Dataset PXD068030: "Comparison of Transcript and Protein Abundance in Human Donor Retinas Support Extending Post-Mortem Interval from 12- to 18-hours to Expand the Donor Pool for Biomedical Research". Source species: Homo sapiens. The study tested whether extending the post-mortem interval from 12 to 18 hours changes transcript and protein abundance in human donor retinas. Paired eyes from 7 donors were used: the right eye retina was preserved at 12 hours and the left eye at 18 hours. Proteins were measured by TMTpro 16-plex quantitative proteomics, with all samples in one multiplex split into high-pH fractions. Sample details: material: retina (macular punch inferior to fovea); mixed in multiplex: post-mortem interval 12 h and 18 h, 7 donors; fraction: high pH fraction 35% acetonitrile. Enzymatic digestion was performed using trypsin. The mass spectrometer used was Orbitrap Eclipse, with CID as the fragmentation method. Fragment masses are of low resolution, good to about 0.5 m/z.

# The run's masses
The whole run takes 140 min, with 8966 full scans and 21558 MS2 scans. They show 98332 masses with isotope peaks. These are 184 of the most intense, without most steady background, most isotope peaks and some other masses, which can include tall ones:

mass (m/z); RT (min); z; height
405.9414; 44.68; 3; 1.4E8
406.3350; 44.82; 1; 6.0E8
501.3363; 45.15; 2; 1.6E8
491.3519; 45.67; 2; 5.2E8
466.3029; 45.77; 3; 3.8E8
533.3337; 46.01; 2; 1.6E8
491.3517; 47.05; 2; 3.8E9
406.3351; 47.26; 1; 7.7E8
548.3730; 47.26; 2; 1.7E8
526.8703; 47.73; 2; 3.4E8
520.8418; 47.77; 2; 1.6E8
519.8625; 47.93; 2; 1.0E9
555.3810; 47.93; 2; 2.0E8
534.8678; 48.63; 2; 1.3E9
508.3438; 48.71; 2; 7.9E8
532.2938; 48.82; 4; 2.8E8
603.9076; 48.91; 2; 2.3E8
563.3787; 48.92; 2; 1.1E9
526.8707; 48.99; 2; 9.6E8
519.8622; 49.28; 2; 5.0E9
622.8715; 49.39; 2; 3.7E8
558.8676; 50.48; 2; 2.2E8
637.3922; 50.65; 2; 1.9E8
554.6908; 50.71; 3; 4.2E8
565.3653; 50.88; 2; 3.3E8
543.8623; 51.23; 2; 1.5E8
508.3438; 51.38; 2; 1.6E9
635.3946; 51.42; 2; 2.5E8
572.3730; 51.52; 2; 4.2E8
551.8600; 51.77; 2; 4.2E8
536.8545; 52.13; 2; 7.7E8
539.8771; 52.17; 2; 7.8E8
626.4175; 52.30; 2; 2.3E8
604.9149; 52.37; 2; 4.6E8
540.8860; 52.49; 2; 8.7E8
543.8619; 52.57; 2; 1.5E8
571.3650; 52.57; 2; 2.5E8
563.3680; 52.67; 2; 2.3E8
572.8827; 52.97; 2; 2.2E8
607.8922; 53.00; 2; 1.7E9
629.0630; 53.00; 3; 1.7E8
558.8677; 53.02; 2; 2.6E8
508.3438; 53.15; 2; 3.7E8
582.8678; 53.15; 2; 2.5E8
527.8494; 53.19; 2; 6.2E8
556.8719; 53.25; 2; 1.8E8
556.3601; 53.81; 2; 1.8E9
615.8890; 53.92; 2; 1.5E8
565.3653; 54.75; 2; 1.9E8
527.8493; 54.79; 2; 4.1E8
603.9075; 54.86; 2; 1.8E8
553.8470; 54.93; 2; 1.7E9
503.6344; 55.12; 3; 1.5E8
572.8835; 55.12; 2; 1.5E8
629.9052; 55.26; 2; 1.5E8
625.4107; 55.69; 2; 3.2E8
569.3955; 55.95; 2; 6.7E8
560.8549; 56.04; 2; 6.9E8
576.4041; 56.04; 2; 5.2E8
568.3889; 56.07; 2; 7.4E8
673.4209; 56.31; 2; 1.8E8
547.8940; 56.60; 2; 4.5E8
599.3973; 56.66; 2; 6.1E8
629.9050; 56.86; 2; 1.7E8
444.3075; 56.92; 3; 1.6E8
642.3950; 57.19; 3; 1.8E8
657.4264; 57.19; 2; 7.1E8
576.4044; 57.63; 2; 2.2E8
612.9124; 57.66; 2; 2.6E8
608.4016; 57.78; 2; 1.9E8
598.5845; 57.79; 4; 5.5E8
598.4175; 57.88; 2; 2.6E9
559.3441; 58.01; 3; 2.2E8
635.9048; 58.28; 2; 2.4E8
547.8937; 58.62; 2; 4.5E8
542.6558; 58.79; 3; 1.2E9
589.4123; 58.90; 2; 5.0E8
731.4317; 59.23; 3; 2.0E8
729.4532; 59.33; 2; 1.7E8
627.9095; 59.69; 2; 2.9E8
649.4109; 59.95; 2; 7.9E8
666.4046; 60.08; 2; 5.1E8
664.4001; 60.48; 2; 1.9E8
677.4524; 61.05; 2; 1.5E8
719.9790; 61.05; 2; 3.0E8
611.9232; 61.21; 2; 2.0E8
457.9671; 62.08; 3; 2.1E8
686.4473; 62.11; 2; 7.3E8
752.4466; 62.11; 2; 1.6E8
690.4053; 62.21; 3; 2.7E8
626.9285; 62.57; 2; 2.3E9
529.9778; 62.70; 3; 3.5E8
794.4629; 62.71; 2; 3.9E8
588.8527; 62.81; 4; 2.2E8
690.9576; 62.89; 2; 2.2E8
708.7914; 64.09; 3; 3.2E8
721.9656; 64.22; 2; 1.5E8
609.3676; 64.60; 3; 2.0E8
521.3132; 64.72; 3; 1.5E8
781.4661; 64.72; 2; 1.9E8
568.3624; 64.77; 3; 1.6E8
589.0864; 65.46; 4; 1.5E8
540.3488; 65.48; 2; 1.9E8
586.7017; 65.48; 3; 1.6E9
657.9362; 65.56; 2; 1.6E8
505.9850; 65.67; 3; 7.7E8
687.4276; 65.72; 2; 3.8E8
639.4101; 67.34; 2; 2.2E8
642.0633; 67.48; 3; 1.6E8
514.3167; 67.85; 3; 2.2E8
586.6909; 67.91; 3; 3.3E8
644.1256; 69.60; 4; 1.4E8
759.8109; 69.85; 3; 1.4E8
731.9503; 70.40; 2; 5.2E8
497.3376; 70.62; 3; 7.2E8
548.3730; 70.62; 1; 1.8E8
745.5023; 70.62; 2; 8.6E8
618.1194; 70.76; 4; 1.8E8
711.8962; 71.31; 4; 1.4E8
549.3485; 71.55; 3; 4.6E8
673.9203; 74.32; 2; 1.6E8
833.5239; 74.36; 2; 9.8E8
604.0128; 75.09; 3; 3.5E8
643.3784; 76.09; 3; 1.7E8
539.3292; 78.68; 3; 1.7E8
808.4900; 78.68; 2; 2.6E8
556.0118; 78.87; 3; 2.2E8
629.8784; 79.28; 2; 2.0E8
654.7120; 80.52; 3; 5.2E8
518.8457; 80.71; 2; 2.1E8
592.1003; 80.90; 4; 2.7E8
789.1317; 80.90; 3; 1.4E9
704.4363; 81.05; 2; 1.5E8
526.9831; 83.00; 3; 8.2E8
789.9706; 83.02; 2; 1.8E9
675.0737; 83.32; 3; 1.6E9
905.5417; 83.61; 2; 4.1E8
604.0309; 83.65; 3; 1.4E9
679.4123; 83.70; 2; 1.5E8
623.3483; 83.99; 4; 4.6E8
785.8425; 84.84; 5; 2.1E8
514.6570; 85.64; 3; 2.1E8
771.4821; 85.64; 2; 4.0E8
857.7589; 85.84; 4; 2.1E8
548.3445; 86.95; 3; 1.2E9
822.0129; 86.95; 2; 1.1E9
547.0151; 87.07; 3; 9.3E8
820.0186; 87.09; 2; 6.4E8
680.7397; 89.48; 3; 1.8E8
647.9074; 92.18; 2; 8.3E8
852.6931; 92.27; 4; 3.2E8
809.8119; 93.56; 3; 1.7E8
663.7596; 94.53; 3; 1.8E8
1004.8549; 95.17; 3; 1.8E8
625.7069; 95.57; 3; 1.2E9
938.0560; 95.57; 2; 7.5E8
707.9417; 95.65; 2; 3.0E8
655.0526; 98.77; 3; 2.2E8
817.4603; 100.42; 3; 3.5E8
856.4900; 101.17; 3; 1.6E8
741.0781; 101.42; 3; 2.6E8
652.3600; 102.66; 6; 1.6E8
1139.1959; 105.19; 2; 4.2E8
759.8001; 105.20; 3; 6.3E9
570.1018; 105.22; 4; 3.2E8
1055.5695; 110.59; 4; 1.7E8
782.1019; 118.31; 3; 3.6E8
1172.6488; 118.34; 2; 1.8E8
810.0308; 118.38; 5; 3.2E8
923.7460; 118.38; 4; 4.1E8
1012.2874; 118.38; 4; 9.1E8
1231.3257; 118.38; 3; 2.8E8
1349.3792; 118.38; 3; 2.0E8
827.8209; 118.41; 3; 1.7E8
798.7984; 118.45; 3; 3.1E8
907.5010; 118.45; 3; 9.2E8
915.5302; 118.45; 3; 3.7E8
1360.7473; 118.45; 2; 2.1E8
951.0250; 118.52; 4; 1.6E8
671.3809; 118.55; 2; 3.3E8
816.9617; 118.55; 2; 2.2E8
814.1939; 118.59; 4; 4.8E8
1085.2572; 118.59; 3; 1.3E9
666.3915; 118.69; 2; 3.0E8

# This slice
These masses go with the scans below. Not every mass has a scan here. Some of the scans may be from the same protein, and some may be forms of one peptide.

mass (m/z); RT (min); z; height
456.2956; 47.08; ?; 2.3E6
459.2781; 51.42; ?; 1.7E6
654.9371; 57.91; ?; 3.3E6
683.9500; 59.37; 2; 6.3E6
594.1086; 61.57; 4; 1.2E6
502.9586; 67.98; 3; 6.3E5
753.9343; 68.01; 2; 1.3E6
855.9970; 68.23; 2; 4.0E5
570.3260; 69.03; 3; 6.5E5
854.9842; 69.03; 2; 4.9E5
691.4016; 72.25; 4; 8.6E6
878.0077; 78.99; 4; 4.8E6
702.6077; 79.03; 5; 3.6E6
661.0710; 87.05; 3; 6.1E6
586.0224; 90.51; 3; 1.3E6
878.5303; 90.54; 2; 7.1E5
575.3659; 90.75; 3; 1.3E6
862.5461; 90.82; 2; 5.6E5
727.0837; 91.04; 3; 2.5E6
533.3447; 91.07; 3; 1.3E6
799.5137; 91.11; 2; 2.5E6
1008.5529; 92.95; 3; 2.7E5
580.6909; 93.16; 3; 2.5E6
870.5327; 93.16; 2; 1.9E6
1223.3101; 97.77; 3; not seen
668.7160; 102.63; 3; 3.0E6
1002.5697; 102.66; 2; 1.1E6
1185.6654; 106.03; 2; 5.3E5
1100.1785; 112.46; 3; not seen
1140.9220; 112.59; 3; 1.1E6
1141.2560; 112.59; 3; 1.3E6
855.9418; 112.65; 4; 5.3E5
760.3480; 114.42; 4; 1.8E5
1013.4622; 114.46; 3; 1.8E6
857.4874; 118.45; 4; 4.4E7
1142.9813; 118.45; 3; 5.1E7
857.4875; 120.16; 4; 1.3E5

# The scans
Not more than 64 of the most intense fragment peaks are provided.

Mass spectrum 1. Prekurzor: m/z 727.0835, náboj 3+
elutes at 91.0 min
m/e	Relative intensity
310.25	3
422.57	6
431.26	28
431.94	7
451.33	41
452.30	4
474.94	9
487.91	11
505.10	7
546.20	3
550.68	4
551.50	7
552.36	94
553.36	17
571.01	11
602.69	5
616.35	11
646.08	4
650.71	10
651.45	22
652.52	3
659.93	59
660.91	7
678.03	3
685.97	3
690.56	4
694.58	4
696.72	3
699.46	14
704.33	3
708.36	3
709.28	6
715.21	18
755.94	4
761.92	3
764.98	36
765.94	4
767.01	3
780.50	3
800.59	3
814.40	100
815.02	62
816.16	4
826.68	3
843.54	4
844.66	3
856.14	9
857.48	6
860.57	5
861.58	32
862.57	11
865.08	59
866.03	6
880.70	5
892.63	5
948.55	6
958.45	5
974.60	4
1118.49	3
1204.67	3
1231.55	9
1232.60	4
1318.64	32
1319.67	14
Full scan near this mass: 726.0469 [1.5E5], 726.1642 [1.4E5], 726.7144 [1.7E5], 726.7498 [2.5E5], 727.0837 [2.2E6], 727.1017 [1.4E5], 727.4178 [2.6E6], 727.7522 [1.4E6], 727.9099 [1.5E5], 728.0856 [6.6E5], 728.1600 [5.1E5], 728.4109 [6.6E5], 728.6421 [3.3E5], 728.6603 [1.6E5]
Labelled peaks: 451.33 [y1 +K[+304.2071]], 552.36 [y2 +T], 651.45 [y3 +V], 861.58 [y5 +PL], 431.26 [y5^2+], 948.55 [y6 +S], 474.94 [y6^2+], 857.48 [b4], 958.45 [b5 +T], 1118.49 [b6 +C[+57.0215]], 1231.55 [b7 +L], 616.35 [b7^2+], 1318.64 [b8 +S], 659.93 [b8^2+], 708.36 [b9^2+ +P], 764.98 [b10^2+ +L], 814.40 [b11^2+ +V], 843.54 [y5-18], 1204.67 [y8-17], 650.71 [b8-18^2+], 699.46 [b9-18^2+], 755.94 [b10-18^2+], 856.14 [b12-18^2+ or y12-17^2+], 652.52 [y3 isotope], 862.57 [y5 isotope], 1232.60 [b7 isotope], 1319.67 [b8 isotope]
Top hit: [+304.2071]-FELYTC[+57.0215]LSPLVTK[+304.2071]
Assignment confidence: 99%

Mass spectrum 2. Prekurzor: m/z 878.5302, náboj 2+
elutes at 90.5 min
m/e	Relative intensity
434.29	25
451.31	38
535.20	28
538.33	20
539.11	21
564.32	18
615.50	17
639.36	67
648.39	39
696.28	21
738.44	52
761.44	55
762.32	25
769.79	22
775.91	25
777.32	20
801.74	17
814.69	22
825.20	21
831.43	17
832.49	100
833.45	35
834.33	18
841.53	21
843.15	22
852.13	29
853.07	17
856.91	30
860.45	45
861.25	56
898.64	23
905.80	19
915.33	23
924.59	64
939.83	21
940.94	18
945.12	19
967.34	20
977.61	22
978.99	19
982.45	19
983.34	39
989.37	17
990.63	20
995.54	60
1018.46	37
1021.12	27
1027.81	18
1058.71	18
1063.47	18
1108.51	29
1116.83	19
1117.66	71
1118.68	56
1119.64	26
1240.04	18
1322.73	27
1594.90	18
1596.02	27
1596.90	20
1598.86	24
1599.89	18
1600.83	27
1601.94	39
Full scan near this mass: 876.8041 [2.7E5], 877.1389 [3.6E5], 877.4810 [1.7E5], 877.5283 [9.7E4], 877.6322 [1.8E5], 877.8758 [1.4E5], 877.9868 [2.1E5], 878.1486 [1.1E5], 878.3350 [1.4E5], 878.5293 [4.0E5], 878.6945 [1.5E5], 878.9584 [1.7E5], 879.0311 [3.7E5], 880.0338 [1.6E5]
Labelled peaks: 451.31 [y1 +K[+304.2071]], 538.33 [y2 +S], 639.36 [y3 +T], 738.44 [y4 +V], 924.59 [y5 +W], 995.54 [y6 +A], 1108.51 [y7 +L], 1322.73 [y9 +TL], 535.20 [b2 +[+304.2071]-ET], 648.39 [b3 +L], 761.44 [b4 +L], 832.49 [b5 +A], 1018.46 [b6 +W], 1117.66 [b7 +V], 434.29 [b1 or y1-17], 762.32 [b4 isotope], 833.45 [b5 isotope], 1118.68 [b7 isotope]
Top hit: [+304.2071]-ETLLAWVTSK[+304.2071]
Assignment confidence: 99%

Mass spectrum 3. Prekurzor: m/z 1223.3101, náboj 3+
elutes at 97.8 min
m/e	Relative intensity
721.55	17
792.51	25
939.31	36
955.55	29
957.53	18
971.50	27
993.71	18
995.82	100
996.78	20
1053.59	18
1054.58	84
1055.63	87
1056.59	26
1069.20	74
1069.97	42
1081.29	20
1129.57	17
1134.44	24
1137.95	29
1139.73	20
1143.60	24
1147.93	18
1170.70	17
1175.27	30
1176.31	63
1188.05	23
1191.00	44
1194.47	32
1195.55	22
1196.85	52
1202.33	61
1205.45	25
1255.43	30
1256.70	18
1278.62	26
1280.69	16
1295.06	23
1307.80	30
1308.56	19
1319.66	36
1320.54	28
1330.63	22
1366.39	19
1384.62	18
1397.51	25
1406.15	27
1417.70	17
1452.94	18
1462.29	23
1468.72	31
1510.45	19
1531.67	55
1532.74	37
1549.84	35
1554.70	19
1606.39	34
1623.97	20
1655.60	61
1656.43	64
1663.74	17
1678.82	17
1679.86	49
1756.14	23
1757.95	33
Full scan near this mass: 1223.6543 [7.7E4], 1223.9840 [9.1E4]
Labelled peaks: 1319.66 [y12], 1531.67 [y14 +PD], 1678.82 [y15 +F], 1307.80 [y23^2+], 721.55 [b4], 792.51 [b5 +A], 955.55 [b6 +Y], 1054.58 [b7 +V], 939.31 [b14^2+], 995.82 [b15^2+ +L], 1069.20 [b16^2+ +F], 1175.27 [b18^2+ +PD], 1655.60 [b27^2+], 1417.70 [y13-17], 1320.54 [y12 isotope], 1532.74 [y14 isotope]
Top hit: [+304.2071]-MITAAYVPLPTYHNLFPDSM[+15.9949]TATQLLVPSR
Assignment confidence: 90%

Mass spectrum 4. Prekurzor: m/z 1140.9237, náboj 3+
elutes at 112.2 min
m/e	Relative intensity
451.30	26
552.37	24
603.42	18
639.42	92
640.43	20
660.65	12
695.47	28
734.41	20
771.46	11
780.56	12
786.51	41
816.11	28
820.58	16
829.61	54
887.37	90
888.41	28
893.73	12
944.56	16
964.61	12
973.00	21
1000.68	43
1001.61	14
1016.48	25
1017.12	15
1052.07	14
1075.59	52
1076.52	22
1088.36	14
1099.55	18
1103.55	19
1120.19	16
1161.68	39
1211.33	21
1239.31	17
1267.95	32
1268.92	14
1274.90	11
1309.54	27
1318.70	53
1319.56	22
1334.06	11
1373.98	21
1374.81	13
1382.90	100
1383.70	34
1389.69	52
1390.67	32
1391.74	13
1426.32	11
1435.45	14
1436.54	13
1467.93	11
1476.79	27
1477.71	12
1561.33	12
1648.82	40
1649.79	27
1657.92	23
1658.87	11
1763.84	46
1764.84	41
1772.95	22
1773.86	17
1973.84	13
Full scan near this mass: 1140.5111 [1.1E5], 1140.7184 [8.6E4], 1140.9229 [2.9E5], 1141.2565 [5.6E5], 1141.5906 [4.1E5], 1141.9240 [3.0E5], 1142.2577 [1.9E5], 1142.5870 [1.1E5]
Labelled peaks: 451.30 [y1 +K[+304.2071]], 552.37 [y2 +T], 639.42 [y3 +S], 786.51 [y4 +F], 1000.68 [y6 +LT], 1099.55 [y7 +V], 1657.92 [y12], 829.61 [y12^2+], 1772.95 [y13 +D], 973.00 [y15^2+ +TA], 1016.48 [y16^2+ +S], 1052.07 [y17^2+ +A], 1239.31 [y20^2+ +MGW], 734.41 [b3 +[+304.2071]-WEN], 944.56 [b5 +PL], 1075.59 [b6 +M], 1318.70 [b8 +GW], 1389.69 [b9 +A], 695.47 [b9^2+], 1476.79 [b10 +S], 1648.82 [b12 +TA], 1763.84 [b13 +D], 1973.84 [b15 +PL], 1088.36 [b17^2+ +SN], 1161.68 [b18^2+ +M[+15.9949]], 1211.33 [b19^2+ +V], 1267.95 [b20^2+ +L], 1435.45 [b23^2+ +TFS], 820.58 [y12-18^2+], 816.11 [b12-18^2+], 1382.90 [b22-18^2+], 1426.32 [b23-18^2+], 887.37 [y13^2+ or y5], 640.43 [y3 isotope], 1001.61 [y6 isotope], 1076.52 [b6 isotope], 1319.56 [b8 isotope], 1390.67 [b9 isotope], 1477.71 [b10 isotope], 1649.79 [b12 isotope], 1658.87 [y12 isotope], 1764.84 [b13 isotope], 1773.86 [y13 isotope]
Top hit: [+304.2071]-WENPLMGWASTADPLSNM[+15.9949]VLTFSTK[+304.2071]
Assignment confidence: 99%

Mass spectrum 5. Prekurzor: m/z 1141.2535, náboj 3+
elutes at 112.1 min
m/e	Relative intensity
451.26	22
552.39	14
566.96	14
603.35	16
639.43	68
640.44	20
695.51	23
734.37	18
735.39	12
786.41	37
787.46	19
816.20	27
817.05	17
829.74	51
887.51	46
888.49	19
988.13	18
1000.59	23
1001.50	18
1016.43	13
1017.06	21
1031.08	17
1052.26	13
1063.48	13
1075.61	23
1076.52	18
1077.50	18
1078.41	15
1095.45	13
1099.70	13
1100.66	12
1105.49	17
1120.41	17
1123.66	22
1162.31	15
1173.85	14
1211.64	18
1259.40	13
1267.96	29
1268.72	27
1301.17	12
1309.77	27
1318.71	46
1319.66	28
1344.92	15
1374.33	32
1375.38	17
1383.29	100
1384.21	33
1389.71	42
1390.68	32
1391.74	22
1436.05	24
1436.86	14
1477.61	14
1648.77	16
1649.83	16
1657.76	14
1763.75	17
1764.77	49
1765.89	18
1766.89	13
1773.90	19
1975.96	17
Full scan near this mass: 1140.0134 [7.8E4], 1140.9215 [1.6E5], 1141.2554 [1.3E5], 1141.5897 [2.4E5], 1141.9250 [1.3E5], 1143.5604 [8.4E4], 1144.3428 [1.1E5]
Compared with scan 4, the neutral mass is about 0.99 Da heavier. Recurring here: scan 4's y3, y4, y6, y7, y12, y12^2+, y16^2+ and y17^2+.
Labelled peaks: 451.26 [y1 +K[+304.2071]], 552.39 [y2 +T], 639.43 [y3 +S], 786.41 [y4 +F], 887.51 [y5 +T], 1000.59 [y6 +L], 1099.70 [y7 +V], 1657.76 [y12], 829.74 [y12^2+], 1016.43 [y16^2+], 1052.26 [y17^2+ +A], 1173.85 [y19^2+ +GW], 1477.61 [b10], 1764.77 [b13 +TAD], 988.13 [b15^2+ +PL], 1162.31 [b18^2+ +SNM[+15.9949]], 1211.64 [b19^2+ +V], 1318.71 [b21^2+ +LT], 1436.05 [b23^2+ +FS], 1309.77 [b21-18^2+], 1383.29 [b22-18^2+], 640.44 [y3 isotope], 787.46 [y4 isotope], 888.49 [y5 isotope], 1001.50 [y6 isotope], 1765.89 [b13 isotope]
Top hit: [+304.2071]-WEN[+0.9840]PLMGWASTADPLSNM[+15.9949]VLTFSTK[+304.2071]
Assignment confidence: 80%
Could also be: something else [20%]

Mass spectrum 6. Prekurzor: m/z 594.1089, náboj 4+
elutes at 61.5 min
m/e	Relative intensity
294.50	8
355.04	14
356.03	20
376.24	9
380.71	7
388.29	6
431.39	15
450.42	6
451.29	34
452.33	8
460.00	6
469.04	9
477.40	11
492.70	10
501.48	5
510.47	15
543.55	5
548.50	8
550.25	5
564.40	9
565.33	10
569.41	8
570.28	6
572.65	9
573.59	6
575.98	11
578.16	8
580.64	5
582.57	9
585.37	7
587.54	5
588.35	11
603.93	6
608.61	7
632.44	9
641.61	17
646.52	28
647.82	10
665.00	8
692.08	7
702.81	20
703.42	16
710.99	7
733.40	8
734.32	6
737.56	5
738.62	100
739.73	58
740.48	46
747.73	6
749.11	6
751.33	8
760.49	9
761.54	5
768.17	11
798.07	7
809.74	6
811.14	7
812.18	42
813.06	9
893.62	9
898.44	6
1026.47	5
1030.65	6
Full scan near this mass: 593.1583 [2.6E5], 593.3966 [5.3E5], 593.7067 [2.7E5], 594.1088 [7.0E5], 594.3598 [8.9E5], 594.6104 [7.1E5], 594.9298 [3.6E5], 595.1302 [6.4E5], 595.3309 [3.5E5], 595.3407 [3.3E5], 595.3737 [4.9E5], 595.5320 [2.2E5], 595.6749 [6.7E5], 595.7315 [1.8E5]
Labelled peaks: 451.29 [y1 +K[+304.2071]], 588.35 [y2 +H], 751.33 [y3 +Y], 376.24 [y3^2+], 898.44 [y4 +F], 710.99 [y9^2+], 477.40 [b3^2+ +[+304.2071]-SK[+304.2071]E], 646.52 [b6^2+ +PQL], 703.42 [b7^2+ +I], 738.62 [b8^2+ +A], 812.18 [b9^2+ +F], 893.62 [b10^2+ +Y], 733.40 [y3-18], 452.33 [y1 isotope]
Top hit: [+304.2071]-SK[+304.2071]EPQLIAFYHK[+304.2071]
Assignment confidence: 99%

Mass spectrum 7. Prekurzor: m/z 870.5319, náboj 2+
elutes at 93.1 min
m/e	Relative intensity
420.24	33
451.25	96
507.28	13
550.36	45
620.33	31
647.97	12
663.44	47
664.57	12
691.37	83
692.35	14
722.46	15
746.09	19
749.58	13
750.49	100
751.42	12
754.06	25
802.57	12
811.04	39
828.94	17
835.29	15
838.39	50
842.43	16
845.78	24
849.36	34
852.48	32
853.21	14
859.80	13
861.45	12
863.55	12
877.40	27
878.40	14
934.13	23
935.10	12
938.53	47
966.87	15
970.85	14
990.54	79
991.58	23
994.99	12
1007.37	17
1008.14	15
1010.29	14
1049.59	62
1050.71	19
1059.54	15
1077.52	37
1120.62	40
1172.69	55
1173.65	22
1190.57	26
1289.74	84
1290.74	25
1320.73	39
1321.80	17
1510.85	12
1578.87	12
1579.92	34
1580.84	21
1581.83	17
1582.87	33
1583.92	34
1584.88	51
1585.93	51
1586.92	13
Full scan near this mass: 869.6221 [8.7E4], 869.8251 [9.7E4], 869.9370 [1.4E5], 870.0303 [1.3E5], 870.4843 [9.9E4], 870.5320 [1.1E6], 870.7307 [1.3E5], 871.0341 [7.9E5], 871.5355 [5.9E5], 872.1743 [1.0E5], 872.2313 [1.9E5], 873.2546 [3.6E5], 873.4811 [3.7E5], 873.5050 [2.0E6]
Labelled peaks: 451.25 [y1 +K[+304.2071]], 550.36 [y2 +V], 663.44 [y3 +L], 750.49 [y4 +S], 863.55 [y5 +L], 1049.59 [y6 +W], 1120.62 [y7 +A], 1320.73 [y9 +SL], 420.24 [b1 +[+304.2071]-D], 507.28 [b2 +S], 620.33 [b3 +L], 691.37 [b4 +A], 877.40 [b5 +W], 990.54 [b6 +L], 1077.52 [b7 +S], 1190.57 [b8 +L], 1289.74 [b9 +V], 1059.54 [b7-18], 861.45 [p-18^2+], 664.57 [y3 isotope], 692.35 [b4 isotope], 751.42 [y4 isotope], 878.40 [b5 isotope], 991.58 [b6 isotope], 1050.71 [y6 isotope], 1290.74 [b9 isotope], 1321.80 [y9 isotope]
Top hit: [+304.2071]-DSLAWLSLVK[+304.2071]
Assignment confidence: 99%

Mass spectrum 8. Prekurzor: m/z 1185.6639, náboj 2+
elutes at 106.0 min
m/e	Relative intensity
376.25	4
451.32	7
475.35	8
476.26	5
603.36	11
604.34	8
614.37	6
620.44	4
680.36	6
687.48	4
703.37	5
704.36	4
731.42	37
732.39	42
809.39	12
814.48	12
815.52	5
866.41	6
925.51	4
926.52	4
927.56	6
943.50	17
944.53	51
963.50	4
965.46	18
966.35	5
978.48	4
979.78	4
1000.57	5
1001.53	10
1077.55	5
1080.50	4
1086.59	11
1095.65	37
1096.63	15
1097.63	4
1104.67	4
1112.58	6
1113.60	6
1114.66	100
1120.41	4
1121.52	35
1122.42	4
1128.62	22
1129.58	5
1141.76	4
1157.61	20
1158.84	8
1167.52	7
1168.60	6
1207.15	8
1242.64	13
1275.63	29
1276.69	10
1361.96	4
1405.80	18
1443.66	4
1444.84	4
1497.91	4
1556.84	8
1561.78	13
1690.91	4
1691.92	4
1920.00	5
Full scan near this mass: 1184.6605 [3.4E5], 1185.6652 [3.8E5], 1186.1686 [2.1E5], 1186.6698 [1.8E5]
Labelled peaks: 451.32 [y1 +K[+304.2071]], 614.37 [y2 +Y], 814.48 [y4 +SL], 927.56 [y5 +I], 1095.65 [y7 +PA], 1242.64 [y8 +F], 1405.80 [y9 +Y], 703.37 [y9^2+], 1561.78 [y11 +GV], 1690.91 [y12 +E], 680.36 [b3 +[+304.2071]-DIF], 809.39 [b4 +E], 866.41 [b5 +G], 965.46 [b6 +V], 1128.62 [b7 +Y], 1275.63 [b8 +F], 1443.66 [b10 +PA], 1556.84 [b11 +I], 1920.00 [b14 +SLY], 1077.55 [y7-18], 815.52 [y4 isotope], 966.35 [b6 isotope], 1096.63 [y7 isotope], 1129.58 [b7 isotope], 1276.69 [b8 isotope], 1444.84 [b10 isotope], 1691.92 [y12 isotope]
Top hit: [+304.2071]-DIFEGVYFPAISLYK[+304.2071]
Assignment confidence: 99%

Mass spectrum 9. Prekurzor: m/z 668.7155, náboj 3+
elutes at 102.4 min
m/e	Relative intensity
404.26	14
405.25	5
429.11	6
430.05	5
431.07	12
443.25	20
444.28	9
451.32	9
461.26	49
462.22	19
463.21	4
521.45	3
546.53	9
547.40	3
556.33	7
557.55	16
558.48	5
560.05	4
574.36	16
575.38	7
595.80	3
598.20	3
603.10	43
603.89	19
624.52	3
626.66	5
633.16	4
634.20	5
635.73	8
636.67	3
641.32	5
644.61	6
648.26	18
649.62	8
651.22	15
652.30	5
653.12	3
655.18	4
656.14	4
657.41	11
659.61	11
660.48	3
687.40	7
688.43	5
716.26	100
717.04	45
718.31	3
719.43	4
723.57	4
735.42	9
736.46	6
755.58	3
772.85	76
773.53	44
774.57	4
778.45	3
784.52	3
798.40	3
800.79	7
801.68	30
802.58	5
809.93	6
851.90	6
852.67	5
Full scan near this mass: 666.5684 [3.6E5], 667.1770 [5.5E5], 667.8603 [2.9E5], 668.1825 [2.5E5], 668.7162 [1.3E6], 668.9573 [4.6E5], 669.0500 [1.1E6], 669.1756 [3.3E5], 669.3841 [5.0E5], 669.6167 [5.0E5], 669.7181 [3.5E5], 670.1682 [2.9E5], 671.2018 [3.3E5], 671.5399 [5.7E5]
Labelled peaks: 404.26 [y3 +TQR], 461.26 [y4 +G], 574.36 [y5 +L], 687.40 [y6 +L], 735.42 [b4], 546.53 [b7^2+ +PVC[+57.0215]], 603.10 [b8^2+ +L], 659.61 [b9^2+ +L], 716.26 [b10^2+ +L], 772.85 [b11^2+ +L], 443.25 [y4-18], 556.33 [y5-18], 405.25 [y3 isotope], 462.22 [y4 isotope], 575.38 [y5 isotope]
Top hit: [+304.2071]-LDAMPVC[+57.0215]LLLLGTQR
Assignment confidence: 99%

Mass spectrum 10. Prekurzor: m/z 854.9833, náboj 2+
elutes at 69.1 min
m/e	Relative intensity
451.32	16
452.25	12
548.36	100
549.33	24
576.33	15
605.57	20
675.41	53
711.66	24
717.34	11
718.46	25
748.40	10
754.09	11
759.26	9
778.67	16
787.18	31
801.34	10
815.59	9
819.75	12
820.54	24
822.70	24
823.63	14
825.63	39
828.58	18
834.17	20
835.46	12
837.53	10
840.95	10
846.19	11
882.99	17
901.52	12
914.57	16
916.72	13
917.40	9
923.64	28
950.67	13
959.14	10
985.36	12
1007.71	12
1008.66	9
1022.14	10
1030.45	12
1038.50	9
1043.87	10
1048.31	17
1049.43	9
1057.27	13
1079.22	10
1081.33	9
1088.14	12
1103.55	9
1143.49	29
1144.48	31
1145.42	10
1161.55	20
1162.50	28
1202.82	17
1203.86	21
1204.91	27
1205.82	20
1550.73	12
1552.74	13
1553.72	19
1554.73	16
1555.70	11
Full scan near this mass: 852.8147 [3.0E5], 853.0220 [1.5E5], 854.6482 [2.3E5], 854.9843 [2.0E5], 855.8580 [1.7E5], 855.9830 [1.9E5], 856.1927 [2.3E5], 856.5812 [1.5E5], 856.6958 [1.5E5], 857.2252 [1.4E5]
Labelled peaks: 451.32 [y1 +K[+304.2071]], 548.36 [y2 +P], 748.40 [y4 +SI], 950.67 [y6 +TT], 759.26 [b3 +[+304.2071]-FFC[+57.0215]], 1048.31 [b6 +TTS], 1161.55 [b7 +I], 1030.45 [b6-18], 1143.49 [b7-18], 846.19 [p-18^2+], 549.33 [y2 isotope], 1049.43 [b6 isotope]
Top hit: [+304.2071]-FFC[+57.0215]TTSIPK[+304.2071]
Assignment confidence: 99%

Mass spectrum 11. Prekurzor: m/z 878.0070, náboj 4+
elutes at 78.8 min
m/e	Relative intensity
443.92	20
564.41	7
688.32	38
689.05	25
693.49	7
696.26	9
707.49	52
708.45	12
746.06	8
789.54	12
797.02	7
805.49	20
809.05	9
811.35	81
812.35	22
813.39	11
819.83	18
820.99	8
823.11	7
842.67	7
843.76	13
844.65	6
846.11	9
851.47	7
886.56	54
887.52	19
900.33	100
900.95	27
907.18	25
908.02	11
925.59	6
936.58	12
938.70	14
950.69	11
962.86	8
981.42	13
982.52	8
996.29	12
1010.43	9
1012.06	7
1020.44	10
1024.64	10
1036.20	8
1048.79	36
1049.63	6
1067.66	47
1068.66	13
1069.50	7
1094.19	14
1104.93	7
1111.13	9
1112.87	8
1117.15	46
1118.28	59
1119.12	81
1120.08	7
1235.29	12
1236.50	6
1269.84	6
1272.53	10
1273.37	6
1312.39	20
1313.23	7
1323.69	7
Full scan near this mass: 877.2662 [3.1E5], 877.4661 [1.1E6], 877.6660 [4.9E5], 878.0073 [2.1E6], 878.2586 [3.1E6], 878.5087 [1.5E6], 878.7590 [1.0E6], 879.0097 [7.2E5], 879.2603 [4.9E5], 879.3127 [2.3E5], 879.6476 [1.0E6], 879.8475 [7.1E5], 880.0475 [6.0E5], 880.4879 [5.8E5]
Labelled peaks: 564.41 [y2 +LK[+304.2071]], 789.54 [y4 +PQ], 886.56 [y5 +P], 443.92 [y5^2+], 688.32 [y7^2+ +GK[+304.2071]], 746.06 [y8^2+ +D], 819.83 [y9^2+ +F], 950.69 [y11^2+ +YV], 1048.79 [y13^2+ +PV], 843.76 [y14^3+ +K[+304.2071]], 900.33 [y16^3+ +GI], 938.70 [y17^3+ +N[+0.9840]], 696.26 [b3 +[+304.2071]-MME], 811.35 [b4 +N[+0.9840]], 981.42 [b6 +GI], 707.49 [b7^2+ +K[+304.2071]], 805.49 [b9^2+ +PV], 936.58 [b11^2+ +YV], 1010.43 [b12^2+ +F], 1067.66 [b13^2+ +D], 1020.44 [b19^3+], 851.47 [b5-17], 1312.39 [b15^2+ or y15-18^2+], 812.35 [b4 isotope], 887.52 [y5 isotope], 982.52 [b6 isotope]
Top hit: [+304.2071]-MMEN[+0.9840]GIK[+304.2071]PVYVFDGK[+304.2071]PPQLK[+304.2071]
Assignment confidence: 95%

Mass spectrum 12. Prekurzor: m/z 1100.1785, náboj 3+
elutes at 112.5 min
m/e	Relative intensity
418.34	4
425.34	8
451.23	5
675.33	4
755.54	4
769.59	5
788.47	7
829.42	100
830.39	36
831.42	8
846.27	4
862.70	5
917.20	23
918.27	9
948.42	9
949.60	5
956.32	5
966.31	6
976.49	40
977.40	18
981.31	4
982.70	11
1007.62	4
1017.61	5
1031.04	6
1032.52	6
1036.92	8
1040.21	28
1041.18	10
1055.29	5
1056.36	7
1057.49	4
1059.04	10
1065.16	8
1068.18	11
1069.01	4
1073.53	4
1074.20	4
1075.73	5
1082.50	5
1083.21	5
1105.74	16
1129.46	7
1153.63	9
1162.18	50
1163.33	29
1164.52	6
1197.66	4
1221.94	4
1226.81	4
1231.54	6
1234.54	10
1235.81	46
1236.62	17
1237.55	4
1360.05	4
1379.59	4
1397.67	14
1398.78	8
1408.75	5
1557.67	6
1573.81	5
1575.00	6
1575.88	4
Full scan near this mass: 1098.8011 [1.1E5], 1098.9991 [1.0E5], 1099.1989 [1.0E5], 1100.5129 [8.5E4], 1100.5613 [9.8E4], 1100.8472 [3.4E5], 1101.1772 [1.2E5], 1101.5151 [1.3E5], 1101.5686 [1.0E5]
Labelled peaks: 425.34 [y3 +HLR], 829.42 [y7], 976.49 [y8 +F], 1068.18 [y17^2+], 418.34 [b1 +[+304.2071]-I], 788.47 [b4 +EQL], 948.42 [b5 +C[+57.0215]], 1234.54 [b9], 1397.67 [b10 +Y], 1557.67 [b11 +C[+57.0215]], 917.20 [b13^2+ +QF], 982.70 [b14^2+ +M], 1040.21 [b15^2+ +D], 1105.74 [b16^2+ +M], 1162.18 [b17^2+ +L], 1235.81 [b18^2+ +F], 1031.04 [b15-18^2+], 830.39 [y7 isotope], 949.60 [b5 isotope], 977.40 [y8 isotope], 1398.78 [b10 isotope]
Top hit: [+304.2071]-IEQLC[+57.0215]SGAAYC[+57.0215]QFMDMLFPGC[+47.9847]VHLR
Assignment confidence: 35%
Could also be: something else [65%]

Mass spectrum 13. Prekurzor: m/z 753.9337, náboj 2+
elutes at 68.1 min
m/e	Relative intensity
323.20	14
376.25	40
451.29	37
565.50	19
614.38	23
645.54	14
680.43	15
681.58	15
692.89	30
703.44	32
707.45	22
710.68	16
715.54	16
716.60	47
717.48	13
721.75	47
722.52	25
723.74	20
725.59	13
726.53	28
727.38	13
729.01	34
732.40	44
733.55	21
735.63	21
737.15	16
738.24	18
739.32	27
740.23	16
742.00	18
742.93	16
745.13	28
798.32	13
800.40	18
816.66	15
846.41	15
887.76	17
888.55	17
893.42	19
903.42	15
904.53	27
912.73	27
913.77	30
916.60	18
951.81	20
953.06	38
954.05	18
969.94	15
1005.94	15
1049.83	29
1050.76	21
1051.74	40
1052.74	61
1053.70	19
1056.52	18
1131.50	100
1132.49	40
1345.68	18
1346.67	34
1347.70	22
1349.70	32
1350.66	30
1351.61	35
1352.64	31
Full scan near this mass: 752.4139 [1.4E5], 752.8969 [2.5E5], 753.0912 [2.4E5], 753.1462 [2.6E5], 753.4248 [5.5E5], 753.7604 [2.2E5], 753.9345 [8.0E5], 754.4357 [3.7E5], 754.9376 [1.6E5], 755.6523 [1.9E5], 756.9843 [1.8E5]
Labelled peaks: 451.29 [y1 +K[+304.2071]], 614.38 [y2 +Y], 800.40 [y3 +W], 1131.50 [y6 +PSF], 376.25 [b1 +[+304.2071]-A], 707.45 [b4 +PSF], 893.42 [b5 +W], 1056.52 [b6 +Y], 745.13 [p-18^2+], 1132.49 [y6 isotope]
Top hit: [+304.2071]-APSFWYK[+304.2071]
Assignment confidence: 85%
Could also be: something else [15%]

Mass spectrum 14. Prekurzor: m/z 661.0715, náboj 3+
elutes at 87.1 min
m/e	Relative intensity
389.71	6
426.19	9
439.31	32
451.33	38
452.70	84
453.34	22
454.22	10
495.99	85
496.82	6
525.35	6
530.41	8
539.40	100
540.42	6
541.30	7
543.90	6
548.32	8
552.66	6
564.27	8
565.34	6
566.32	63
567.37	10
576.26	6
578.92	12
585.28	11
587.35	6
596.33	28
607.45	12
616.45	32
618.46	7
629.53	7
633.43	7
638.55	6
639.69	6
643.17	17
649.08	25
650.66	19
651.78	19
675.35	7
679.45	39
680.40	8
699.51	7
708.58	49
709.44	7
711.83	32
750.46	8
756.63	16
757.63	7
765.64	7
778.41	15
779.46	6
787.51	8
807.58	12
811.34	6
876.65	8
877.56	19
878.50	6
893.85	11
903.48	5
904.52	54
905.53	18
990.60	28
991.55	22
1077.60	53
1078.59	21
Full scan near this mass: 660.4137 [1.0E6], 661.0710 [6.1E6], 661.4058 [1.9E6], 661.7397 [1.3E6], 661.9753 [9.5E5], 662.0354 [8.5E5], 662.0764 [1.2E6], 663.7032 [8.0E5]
Labelled peaks: 451.33 [y1 +K[+304.2071]], 679.45 [y3 +LD], 750.46 [y4 +A], 807.58 [y5 +G], 904.52 [y6 +P], 452.70 [y6^2+], 778.41 [b4], 877.56 [b5 +V], 990.60 [b6 +L], 495.99 [b6^2+], 1077.60 [b7 +S], 539.40 [b7^2+], 616.45 [b9^2+ +PG], 530.41 [b7-18^2+], 578.92 [b8-18^2+], 607.45 [b9-18^2+], 566.32 [y2 or b2], 708.58 [y11^2+ or b11^2+], 680.40 [y3 isotope], 779.46 [b4 isotope], 878.50 [b5 isotope], 905.53 [y6 isotope], 1078.59 [b7 isotope]
Top hit: [+304.2071]-NFVLVLSPGALDK[+304.2071]
Assignment confidence: 99%

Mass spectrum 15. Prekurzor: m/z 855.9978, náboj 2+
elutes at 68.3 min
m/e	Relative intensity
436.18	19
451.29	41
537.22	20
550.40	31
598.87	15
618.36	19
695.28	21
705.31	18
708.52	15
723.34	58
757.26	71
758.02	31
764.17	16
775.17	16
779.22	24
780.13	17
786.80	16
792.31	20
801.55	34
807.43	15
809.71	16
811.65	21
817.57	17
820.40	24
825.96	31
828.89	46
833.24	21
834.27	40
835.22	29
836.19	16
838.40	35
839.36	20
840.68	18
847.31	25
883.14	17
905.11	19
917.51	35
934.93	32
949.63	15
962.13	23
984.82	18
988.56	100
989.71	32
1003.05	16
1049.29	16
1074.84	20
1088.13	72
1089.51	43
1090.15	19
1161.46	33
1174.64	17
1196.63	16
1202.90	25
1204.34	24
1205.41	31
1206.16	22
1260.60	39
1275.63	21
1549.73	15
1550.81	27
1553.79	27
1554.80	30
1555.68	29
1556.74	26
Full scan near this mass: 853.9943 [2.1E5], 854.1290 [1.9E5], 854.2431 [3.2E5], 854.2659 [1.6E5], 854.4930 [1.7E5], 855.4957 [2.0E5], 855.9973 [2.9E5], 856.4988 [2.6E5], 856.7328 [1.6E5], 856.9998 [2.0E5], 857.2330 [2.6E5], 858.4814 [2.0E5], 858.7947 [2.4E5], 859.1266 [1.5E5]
Labelled peaks: 451.29 [y1 +K[+304.2071]], 550.40 [y2 +V], 988.56 [y6], 1174.64 [y7 +W], 1275.63 [y8 +T], 436.18 [b1 +[+304.2071]-M], 537.22 [b2 +T], 723.34 [b3 +W], 820.40 [b4 +P], 1161.46 [b7 +NNI], 1260.60 [b8 +V], 705.31 [b3-18], 695.28 [a3], 989.71 [y6 isotope]
Top hit: [+304.2071]-MTWPNNIVK[+304.2071]
Assignment confidence: 99%

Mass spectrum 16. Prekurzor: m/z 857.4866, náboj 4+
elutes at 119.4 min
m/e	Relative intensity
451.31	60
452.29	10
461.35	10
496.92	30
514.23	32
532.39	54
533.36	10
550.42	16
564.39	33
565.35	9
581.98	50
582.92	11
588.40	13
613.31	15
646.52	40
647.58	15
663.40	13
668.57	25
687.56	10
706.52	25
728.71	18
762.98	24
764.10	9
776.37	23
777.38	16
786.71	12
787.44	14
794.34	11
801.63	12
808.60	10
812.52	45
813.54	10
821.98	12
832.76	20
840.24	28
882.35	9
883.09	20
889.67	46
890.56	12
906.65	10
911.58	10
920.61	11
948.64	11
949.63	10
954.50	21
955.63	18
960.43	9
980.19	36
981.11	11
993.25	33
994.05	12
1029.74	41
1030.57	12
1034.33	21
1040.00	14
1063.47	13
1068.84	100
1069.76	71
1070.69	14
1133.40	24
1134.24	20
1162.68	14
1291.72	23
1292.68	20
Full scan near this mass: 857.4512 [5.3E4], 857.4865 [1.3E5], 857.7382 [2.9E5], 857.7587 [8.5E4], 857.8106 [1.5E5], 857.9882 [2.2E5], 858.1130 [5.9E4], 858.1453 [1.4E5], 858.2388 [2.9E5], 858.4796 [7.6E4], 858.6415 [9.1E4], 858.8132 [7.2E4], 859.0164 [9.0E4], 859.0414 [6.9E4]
Labelled peaks: 451.31 [y1 +K[+304.2071]], 564.39 [y2 +L], 663.40 [y3 +V], 794.34 [y4 +M], 832.76 [y13^2+], 1068.84 [y17^2+], 1133.40 [y18^2+ +E], 588.40 [b3 +[+304.2071]-IVA], 1063.47 [b8], 1162.68 [b9 +V], 581.98 [b9^2+], 1291.72 [b10 +E], 646.52 [b10^2+ or y3-17], 452.29 [y1 isotope], 565.35 [y2 isotope], 1292.68 [b10 isotope]
Top hit: [+304.2071]-IVAFADAAVEPIDFPIAPVYAASMVLK[+304.2071]
Assignment confidence: 90%

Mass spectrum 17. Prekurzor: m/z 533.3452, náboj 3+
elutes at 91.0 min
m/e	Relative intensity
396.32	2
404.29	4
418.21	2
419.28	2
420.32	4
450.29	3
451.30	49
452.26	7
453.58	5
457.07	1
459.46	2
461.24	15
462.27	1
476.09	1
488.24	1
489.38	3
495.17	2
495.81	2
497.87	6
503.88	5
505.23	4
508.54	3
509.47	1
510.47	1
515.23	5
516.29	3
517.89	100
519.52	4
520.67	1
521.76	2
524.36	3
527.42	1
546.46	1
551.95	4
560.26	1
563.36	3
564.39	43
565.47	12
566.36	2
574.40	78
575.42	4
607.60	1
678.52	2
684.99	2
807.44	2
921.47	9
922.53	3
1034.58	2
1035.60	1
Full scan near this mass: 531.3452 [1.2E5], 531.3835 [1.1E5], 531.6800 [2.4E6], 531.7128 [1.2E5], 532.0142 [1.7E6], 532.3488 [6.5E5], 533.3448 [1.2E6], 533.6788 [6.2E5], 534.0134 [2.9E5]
Labelled peaks: 451.30 [y1 +K[+304.2071]], 564.39 [y2 +I], 807.44 [b4], 404.29 [b4^2+], 921.47 [b5 +N], 1034.58 [b6 +L], 574.40 [b7^2+ +I], 461.24 [b5^2+ or y5^2+], 452.26 [y1 isotope], 922.53 [b5 isotope], 1035.60 [b6 isotope]
Top hit: [+304.2071]-LFLENLIK[+304.2071]
Assignment confidence: 95%

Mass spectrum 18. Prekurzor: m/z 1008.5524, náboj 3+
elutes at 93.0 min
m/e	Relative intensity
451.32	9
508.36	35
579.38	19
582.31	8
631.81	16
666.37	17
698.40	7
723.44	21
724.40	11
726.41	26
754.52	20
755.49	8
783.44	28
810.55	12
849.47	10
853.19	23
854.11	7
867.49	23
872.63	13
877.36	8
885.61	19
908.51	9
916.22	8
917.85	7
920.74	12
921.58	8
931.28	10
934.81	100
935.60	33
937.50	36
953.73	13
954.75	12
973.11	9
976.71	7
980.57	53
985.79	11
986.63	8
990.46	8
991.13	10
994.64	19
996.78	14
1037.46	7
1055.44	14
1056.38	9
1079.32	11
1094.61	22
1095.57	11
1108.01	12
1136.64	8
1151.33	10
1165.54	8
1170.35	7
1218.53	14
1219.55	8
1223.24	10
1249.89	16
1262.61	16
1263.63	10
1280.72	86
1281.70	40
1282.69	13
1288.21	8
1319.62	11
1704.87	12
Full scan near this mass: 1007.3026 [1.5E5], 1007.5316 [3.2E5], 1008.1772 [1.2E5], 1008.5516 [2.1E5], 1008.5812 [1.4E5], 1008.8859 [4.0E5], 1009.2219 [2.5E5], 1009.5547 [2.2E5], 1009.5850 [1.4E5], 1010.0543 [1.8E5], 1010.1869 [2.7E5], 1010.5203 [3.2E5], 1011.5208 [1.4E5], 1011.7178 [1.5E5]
Labelled peaks: 451.32 [y1 +K[+304.2071]], 508.36 [y2 +G], 579.38 [y3 +A], 666.37 [y4 +S], 723.44 [y5 +G], 810.55 [y6 +S], 867.49 [y7 +G], 1055.44 [y9 +GM], 1319.62 [y11 +YT], 872.63 [y15^2+], 908.51 [b5], 1094.61 [b7 +SV], 1280.72 [b9 +SV], 1704.87 [b13], 853.19 [b13^2+], 934.81 [b14^2+ +Y], 1079.32 [b17^2+ +TGM], 1108.01 [b18^2+ +G], 1151.33 [b19^2+ +S], 1223.24 [b21^2+ +GS], 849.47 [y7-18], 980.57 [y8-18], 1037.46 [y9-18], 1262.61 [b9-18], 1249.89 [b22-18^2+], 724.40 [y5 isotope], 1056.38 [y9 isotope], 1095.57 [b7 isotope], 1263.63 [b9-18 isotope], 1281.70 [b9 isotope]
Top hit: [+304.2071]-LTQNFSVSVPTLIYTGMGSGSAGK[+304.2071]
Assignment confidence: 99%

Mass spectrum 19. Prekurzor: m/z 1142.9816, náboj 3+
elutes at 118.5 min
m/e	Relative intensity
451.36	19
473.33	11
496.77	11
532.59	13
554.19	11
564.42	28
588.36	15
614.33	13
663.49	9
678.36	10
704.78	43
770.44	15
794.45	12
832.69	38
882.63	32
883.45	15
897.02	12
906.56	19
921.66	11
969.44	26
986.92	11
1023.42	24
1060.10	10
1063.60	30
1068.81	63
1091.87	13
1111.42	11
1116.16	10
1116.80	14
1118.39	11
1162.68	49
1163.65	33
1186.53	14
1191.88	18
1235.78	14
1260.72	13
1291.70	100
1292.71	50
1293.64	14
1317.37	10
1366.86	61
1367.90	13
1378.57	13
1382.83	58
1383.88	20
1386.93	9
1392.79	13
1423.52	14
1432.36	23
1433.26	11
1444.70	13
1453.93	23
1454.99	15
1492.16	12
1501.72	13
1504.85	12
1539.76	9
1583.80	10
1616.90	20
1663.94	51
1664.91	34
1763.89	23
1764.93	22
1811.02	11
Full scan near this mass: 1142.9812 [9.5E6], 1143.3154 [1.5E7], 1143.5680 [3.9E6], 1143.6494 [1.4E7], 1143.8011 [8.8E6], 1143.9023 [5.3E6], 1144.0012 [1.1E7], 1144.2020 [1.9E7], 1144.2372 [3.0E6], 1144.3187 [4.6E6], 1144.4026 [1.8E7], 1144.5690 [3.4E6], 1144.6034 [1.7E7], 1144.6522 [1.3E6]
Same neutral mass as scan 16, in a different charge state. Recurring here: scan 16's b9, b10, y1, y2, y3, y4, y13^2+ and y17^2+.
Labelled peaks: 451.36 [y1 +K[+304.2071]], 564.42 [y2 +L], 663.49 [y3 +V], 794.45 [y4 +M], 1382.83 [y10], 1453.93 [y11 +A], 1663.94 [y13 +PI], 832.69 [y13^2+], 1811.02 [y14 +F], 1068.81 [y17^2+ +PID], 588.36 [b3 +[+304.2071]-IVA], 921.66 [b6 +FAD], 1063.60 [b8 +AA], 1162.68 [b9 +V], 1291.70 [b10 +E], 1501.72 [b12 +PI], 1616.90 [b13 +D], 1763.89 [b14 +F], 882.63 [b14^2+], 1023.42 [b17^2+ +PIA], 1317.37 [b23^2+], 1432.36 [b25^2+ +MV], 897.02 [y14-18^2+], 1163.65 [b9 isotope], 1292.71 [b10 isotope], 1383.88 [y10 isotope], 1454.99 [y11 isotope], 1664.91 [y13 isotope], 1764.93 [b14 isotope]
Top hit: [+304.2071]-IVAFADAAVEPIDFPIAPVYAASMVLK[+304.2071]
Assignment confidence: 99%

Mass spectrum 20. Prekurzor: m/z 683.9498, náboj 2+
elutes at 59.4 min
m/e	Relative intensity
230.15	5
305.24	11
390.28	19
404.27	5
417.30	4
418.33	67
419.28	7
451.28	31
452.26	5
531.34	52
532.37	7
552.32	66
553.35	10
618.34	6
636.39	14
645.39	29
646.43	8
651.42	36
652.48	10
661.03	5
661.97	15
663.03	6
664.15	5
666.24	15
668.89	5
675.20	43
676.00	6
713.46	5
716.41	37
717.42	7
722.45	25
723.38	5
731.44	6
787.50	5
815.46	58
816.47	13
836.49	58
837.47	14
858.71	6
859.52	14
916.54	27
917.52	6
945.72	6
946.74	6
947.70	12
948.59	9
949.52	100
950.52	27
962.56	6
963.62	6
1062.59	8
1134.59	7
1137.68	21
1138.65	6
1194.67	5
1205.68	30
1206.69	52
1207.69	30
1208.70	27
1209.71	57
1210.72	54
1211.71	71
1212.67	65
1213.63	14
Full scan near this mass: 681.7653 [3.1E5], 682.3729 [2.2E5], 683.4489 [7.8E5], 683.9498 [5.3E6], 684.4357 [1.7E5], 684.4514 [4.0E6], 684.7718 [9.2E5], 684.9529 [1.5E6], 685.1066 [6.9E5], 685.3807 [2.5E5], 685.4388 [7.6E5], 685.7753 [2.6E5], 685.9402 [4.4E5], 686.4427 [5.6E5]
Labelled peaks: 451.28 [y1 +K[+304.2071]], 636.39 [y4 +GGA], 836.49 [y6 +SI], 949.52 [y7 +I], 418.33 [b1 +[+304.2071]-I], 531.34 [b2 +I], 618.34 [b3 +S], 731.44 [b4 +I], 916.54 [b7 +GGA], 713.46 [b4-18], 390.28 [a1], 675.20 [p-18^2+], 419.28 [b1 isotope], 452.26 [y1 isotope], 532.37 [b2 isotope], 837.47 [y6 isotope], 917.52 [b7 isotope], 950.52 [y7 isotope]
Top hit: [+304.2071]-IISIGGAK[+304.2071]
Assignment confidence: 30%
Could also be: [+304.2071]-LISIGGAK[+304.2071] [25%]; something else [45%]
The sequence fits with Ile and with Leu.

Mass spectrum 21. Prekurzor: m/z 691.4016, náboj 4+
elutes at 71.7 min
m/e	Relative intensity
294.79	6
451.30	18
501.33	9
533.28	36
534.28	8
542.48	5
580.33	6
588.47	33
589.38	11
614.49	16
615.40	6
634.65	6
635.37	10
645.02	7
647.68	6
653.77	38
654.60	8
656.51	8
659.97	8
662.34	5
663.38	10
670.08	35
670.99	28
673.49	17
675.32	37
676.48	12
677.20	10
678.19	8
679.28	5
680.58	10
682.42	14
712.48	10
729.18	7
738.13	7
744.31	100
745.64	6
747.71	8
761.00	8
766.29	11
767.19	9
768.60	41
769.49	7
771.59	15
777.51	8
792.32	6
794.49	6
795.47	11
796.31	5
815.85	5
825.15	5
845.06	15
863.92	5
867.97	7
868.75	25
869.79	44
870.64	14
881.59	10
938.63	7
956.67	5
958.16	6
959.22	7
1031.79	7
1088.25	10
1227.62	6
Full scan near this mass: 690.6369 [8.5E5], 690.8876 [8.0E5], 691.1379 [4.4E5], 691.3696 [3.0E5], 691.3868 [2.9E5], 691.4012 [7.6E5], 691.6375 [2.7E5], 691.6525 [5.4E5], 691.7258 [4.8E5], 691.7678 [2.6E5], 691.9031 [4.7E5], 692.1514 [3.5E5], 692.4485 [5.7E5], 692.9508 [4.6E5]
Labelled peaks: 451.30 [y1 +K[+304.2071]], 588.47 [y2 +H], 294.79 [y2^2+], 501.33 [y5^2+ +NWL], 1227.62 [y7 +PE], 614.49 [y7^2+], 712.48 [y9^2+ +PV], 533.28 [b2 +[+304.2071]-LD], 768.60 [b8^2+], 881.59 [b10^2+ +PE], 938.63 [b11^2+ +N], 1031.79 [b12^2+ +W], 1088.25 [b13^2+ +L], 771.59 [b14^3+ +H], 744.31 [b4 or y13^3+], 534.28 [b2 isotope], 589.38 [y2 isotope]
Top hit: [+304.2071]-LDPNK[+304.2071]YPVPENWLHK[+304.2071]
Assignment confidence: 99%

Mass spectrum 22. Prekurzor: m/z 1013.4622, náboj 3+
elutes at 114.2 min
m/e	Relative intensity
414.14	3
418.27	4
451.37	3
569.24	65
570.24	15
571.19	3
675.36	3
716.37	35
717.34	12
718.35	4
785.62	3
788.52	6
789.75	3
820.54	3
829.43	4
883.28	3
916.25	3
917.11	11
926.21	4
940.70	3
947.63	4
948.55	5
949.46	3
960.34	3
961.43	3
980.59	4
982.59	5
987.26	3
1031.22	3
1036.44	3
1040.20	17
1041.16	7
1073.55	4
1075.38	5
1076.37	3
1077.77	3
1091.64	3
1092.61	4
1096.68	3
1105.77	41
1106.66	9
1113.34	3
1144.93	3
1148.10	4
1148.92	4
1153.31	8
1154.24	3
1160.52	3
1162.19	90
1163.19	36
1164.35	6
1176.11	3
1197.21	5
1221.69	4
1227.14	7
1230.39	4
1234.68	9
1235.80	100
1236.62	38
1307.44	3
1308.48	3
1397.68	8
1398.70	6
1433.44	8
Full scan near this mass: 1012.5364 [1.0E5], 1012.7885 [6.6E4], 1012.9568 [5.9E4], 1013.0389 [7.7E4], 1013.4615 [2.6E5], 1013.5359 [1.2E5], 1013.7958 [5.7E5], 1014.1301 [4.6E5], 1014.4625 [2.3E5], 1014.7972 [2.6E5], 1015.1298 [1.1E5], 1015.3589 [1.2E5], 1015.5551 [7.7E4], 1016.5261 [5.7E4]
Labelled peaks: 569.24 [y5], 716.37 [y6 +F], 829.43 [y7 +L], 418.27 [b1 +[+304.2071]-I], 675.36 [b3 +EQ], 788.52 [b4 +L], 948.55 [b5 +C[+57.0215]], 1092.61 [b7 +SG], 1234.68 [b9 +AA], 1397.68 [b10 +Y], 917.11 [b13^2+ +C[+57.0215]QF], 982.59 [b14^2+ +M], 1040.20 [b15^2+ +D], 1105.77 [b16^2+ +M], 1162.19 [b17^2+ +L], 1235.80 [b18^2+ +F], 1153.31 [b17-18^2+], 570.24 [y5 isotope], 717.34 [y6 isotope], 949.46 [b5 isotope], 1398.70 [b10 isotope]
Top hit: [+304.2071]-IEQLC[+57.0215]SGAAYC[+57.0215]QFMDMLFPGC[+57.0215]VH
Assignment confidence: 99%

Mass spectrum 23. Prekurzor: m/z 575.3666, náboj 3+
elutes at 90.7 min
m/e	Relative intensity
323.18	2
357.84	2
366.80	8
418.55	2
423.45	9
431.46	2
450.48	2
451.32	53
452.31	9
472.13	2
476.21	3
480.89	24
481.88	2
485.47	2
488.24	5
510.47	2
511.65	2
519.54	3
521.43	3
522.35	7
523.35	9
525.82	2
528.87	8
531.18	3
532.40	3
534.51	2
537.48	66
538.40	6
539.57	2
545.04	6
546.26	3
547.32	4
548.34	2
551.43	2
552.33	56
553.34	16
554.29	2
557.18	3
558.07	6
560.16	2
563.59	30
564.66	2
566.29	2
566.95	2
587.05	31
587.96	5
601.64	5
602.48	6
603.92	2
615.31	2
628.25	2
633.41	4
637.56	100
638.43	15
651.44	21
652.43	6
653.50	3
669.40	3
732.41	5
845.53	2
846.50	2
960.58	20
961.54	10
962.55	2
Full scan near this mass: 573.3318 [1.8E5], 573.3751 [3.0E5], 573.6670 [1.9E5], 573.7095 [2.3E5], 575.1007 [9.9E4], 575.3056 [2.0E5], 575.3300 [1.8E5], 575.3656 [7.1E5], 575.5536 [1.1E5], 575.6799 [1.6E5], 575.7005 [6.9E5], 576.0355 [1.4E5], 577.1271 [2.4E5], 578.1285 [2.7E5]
Labelled peaks: 451.32 [y1 +K[+304.2071]], 552.33 [y2 +T], 651.44 [y3 +V], 532.40 [b2 +[+304.2071]-IN], 732.41 [b4 +SI], 366.80 [b4^2+], 845.53 [b5 +L], 423.45 [b5^2+], 960.58 [b6 +D], 480.89 [b6^2+], 537.48 [b7^2+ +I], 587.05 [b8^2+ +V], 637.56 [b9^2+ +T], 633.41 [y3-18], 452.31 [y1 isotope], 652.43 [y3 isotope], 961.54 [b6 isotope]
Top hit: [+304.2071]-INSILDIVTK[+304.2071]
Assignment confidence: 99%

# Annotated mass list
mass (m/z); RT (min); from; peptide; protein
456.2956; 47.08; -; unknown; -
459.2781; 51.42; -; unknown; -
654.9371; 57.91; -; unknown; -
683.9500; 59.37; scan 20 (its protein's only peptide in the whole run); [+304.2071]-IISIGGAK[+304.2071] (only a guess); HOMER3 (or a close relative), if the peptide is right (rests on one peptide)
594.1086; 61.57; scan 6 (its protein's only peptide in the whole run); [+304.2071]-SK[+304.2071]EPQLIAFYHK[+304.2071]; SLC9A1 (rests on one peptide)
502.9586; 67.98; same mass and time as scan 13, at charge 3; [+304.2071]-APSFWYK[+304.2071]; IL6ST
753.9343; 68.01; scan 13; [+304.2071]-APSFWYK[+304.2071]; IL6ST
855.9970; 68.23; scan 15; [+304.2071]-MTWPNNIVK[+304.2071]; ASH2L
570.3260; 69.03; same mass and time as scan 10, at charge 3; [+304.2071]-FFC[+57.0215]TTSIPK[+304.2071]; C2CD5 (or a close relative)
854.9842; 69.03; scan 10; [+304.2071]-FFC[+57.0215]TTSIPK[+304.2071]; C2CD5 (or a close relative)
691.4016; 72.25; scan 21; [+304.2071]-LDPNK[+304.2071]YPVPENWLHK[+304.2071]; FEN1
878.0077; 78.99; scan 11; [+304.2071]-MMEN[+0.9840]GIK[+304.2071]PVYVFDGK[+304.2071]PPQLK[+304.2071]; FEN1
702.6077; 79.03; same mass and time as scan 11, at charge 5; [+304.2071]-MMEN[+0.9840]GIK[+304.2071]PVYVFDGK[+304.2071]PPQLK[+304.2071]; FEN1
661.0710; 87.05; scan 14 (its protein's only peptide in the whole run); [+304.2071]-NFVLVLSPGALDK[+304.2071]; SARM1 (rests on one peptide)
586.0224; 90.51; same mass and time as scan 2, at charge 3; [+304.2071]-ETLLAWVTSK[+304.2071]; MON1B
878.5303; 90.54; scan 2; [+304.2071]-ETLLAWVTSK[+304.2071]; MON1B
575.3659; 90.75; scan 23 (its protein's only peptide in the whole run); [+304.2071]-INSILDIVTK[+304.2071]; RFTN2 (rests on one peptide)
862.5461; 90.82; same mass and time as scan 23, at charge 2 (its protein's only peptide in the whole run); [+304.2071]-INSILDIVTK[+304.2071]; RFTN2 (rests on one peptide)
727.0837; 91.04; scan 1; [+304.2071]-FELYTC[+57.0215]LSPLVTK[+304.2071]; MON1B
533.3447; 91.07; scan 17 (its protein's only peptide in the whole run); [+304.2071]-LFLENLIK[+304.2071]; DGAT1 (rests on one peptide)
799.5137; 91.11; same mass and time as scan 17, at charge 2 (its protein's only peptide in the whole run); [+304.2071]-LFLENLIK[+304.2071]; DGAT1 (rests on one peptide)
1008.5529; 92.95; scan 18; [+304.2071]-LTQNFSVSVPTLIYTGMGSGSAGK[+304.2071]; C2CD5 (or a close relative)
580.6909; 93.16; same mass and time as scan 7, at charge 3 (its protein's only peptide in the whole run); [+304.2071]-DSLAWLSLVK[+304.2071]; DERA (rests on one peptide)
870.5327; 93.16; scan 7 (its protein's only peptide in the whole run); [+304.2071]-DSLAWLSLVK[+304.2071]; DERA (rests on one peptide)
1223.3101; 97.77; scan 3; [+304.2071]-MITAAYVPLPTYHNLFPDSM[+15.9949]TATQLLVPSR; RBM39
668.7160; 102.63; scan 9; [+304.2071]-LDAMPVC[+57.0215]LLLLGTQR; MON1B
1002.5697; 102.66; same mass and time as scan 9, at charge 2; [+304.2071]-LDAMPVC[+57.0215]LLLLGTQR; MON1B
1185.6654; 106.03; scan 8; [+304.2071]-DIFEGVYFPAISLYK[+304.2071]; ASH2L
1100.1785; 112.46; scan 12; [+304.2071]-IEQLC[+57.0215]SGAAYC[+57.0215]QFMDMLFPGC[+47.9847]VHLR (only a guess); MAPRE3, if the peptide is right
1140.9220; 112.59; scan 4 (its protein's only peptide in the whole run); [+304.2071]-WENPLMGWASTADPLSNM[+15.9949]VLTFSTK[+304.2071]; NDUFS4 (rests on one peptide)
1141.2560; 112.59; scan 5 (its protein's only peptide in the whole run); [+304.2071]-WEN[+0.9840]PLMGWASTADPLSNM[+15.9949]VLTFSTK[+304.2071] (uncertain); NDUFS4, if the peptide is right (rests on one peptide)
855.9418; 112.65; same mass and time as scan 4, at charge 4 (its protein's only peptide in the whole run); [+304.2071]-WENPLMGWASTADPLSNM[+15.9949]VLTFSTK[+304.2071]; NDUFS4 (rests on one peptide)
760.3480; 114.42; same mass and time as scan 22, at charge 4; [+304.2071]-IEQLC[+57.0215]SGAAYC[+57.0215]QFMDMLFPGC[+57.0215]VH; MAPRE3
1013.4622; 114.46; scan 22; [+304.2071]-IEQLC[+57.0215]SGAAYC[+57.0215]QFMDMLFPGC[+57.0215]VH; MAPRE3
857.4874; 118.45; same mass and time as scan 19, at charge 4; [+304.2071]-IVAFADAAVEPIDFPIAPVYAASMVLK[+304.2071]; ACAT1
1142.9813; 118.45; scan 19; [+304.2071]-IVAFADAAVEPIDFPIAPVYAASMVLK[+304.2071]; ACAT1
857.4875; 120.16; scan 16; [+304.2071]-IVAFADAAVEPIDFPIAPVYAASMVLK[+304.2071]; ACAT1

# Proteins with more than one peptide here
- Scans 1, 2 and 9: 3 peptides of Vacuolar fusion protein MON1 homolog B (MON1B, Q7L1V2). These scans cover residues 343-357 and 476-498 of its 547 residues.
- Scans 8 and 15: 2 peptides of Set1/Ash2 histone methyltransferase complex subunit ASH2 (ASH2L, Q9UBL3). These scans cover residues 217-225 and 556-570 of its 628 residues.
- Scans 10 and 18: 2 peptides of Isoform 2 of C2 domain-containing protein 5 (C2CD5, Q86YS7-2). These scans cover residues 146-154 and 294-317 of its 1042 residues. Each could also come from a close relative.
- Scans 11 and 21: 2 peptides of Flap endonuclease 1 (FEN1, P39748). These scans cover residues 74-93 and 263-277 of its 380 residues.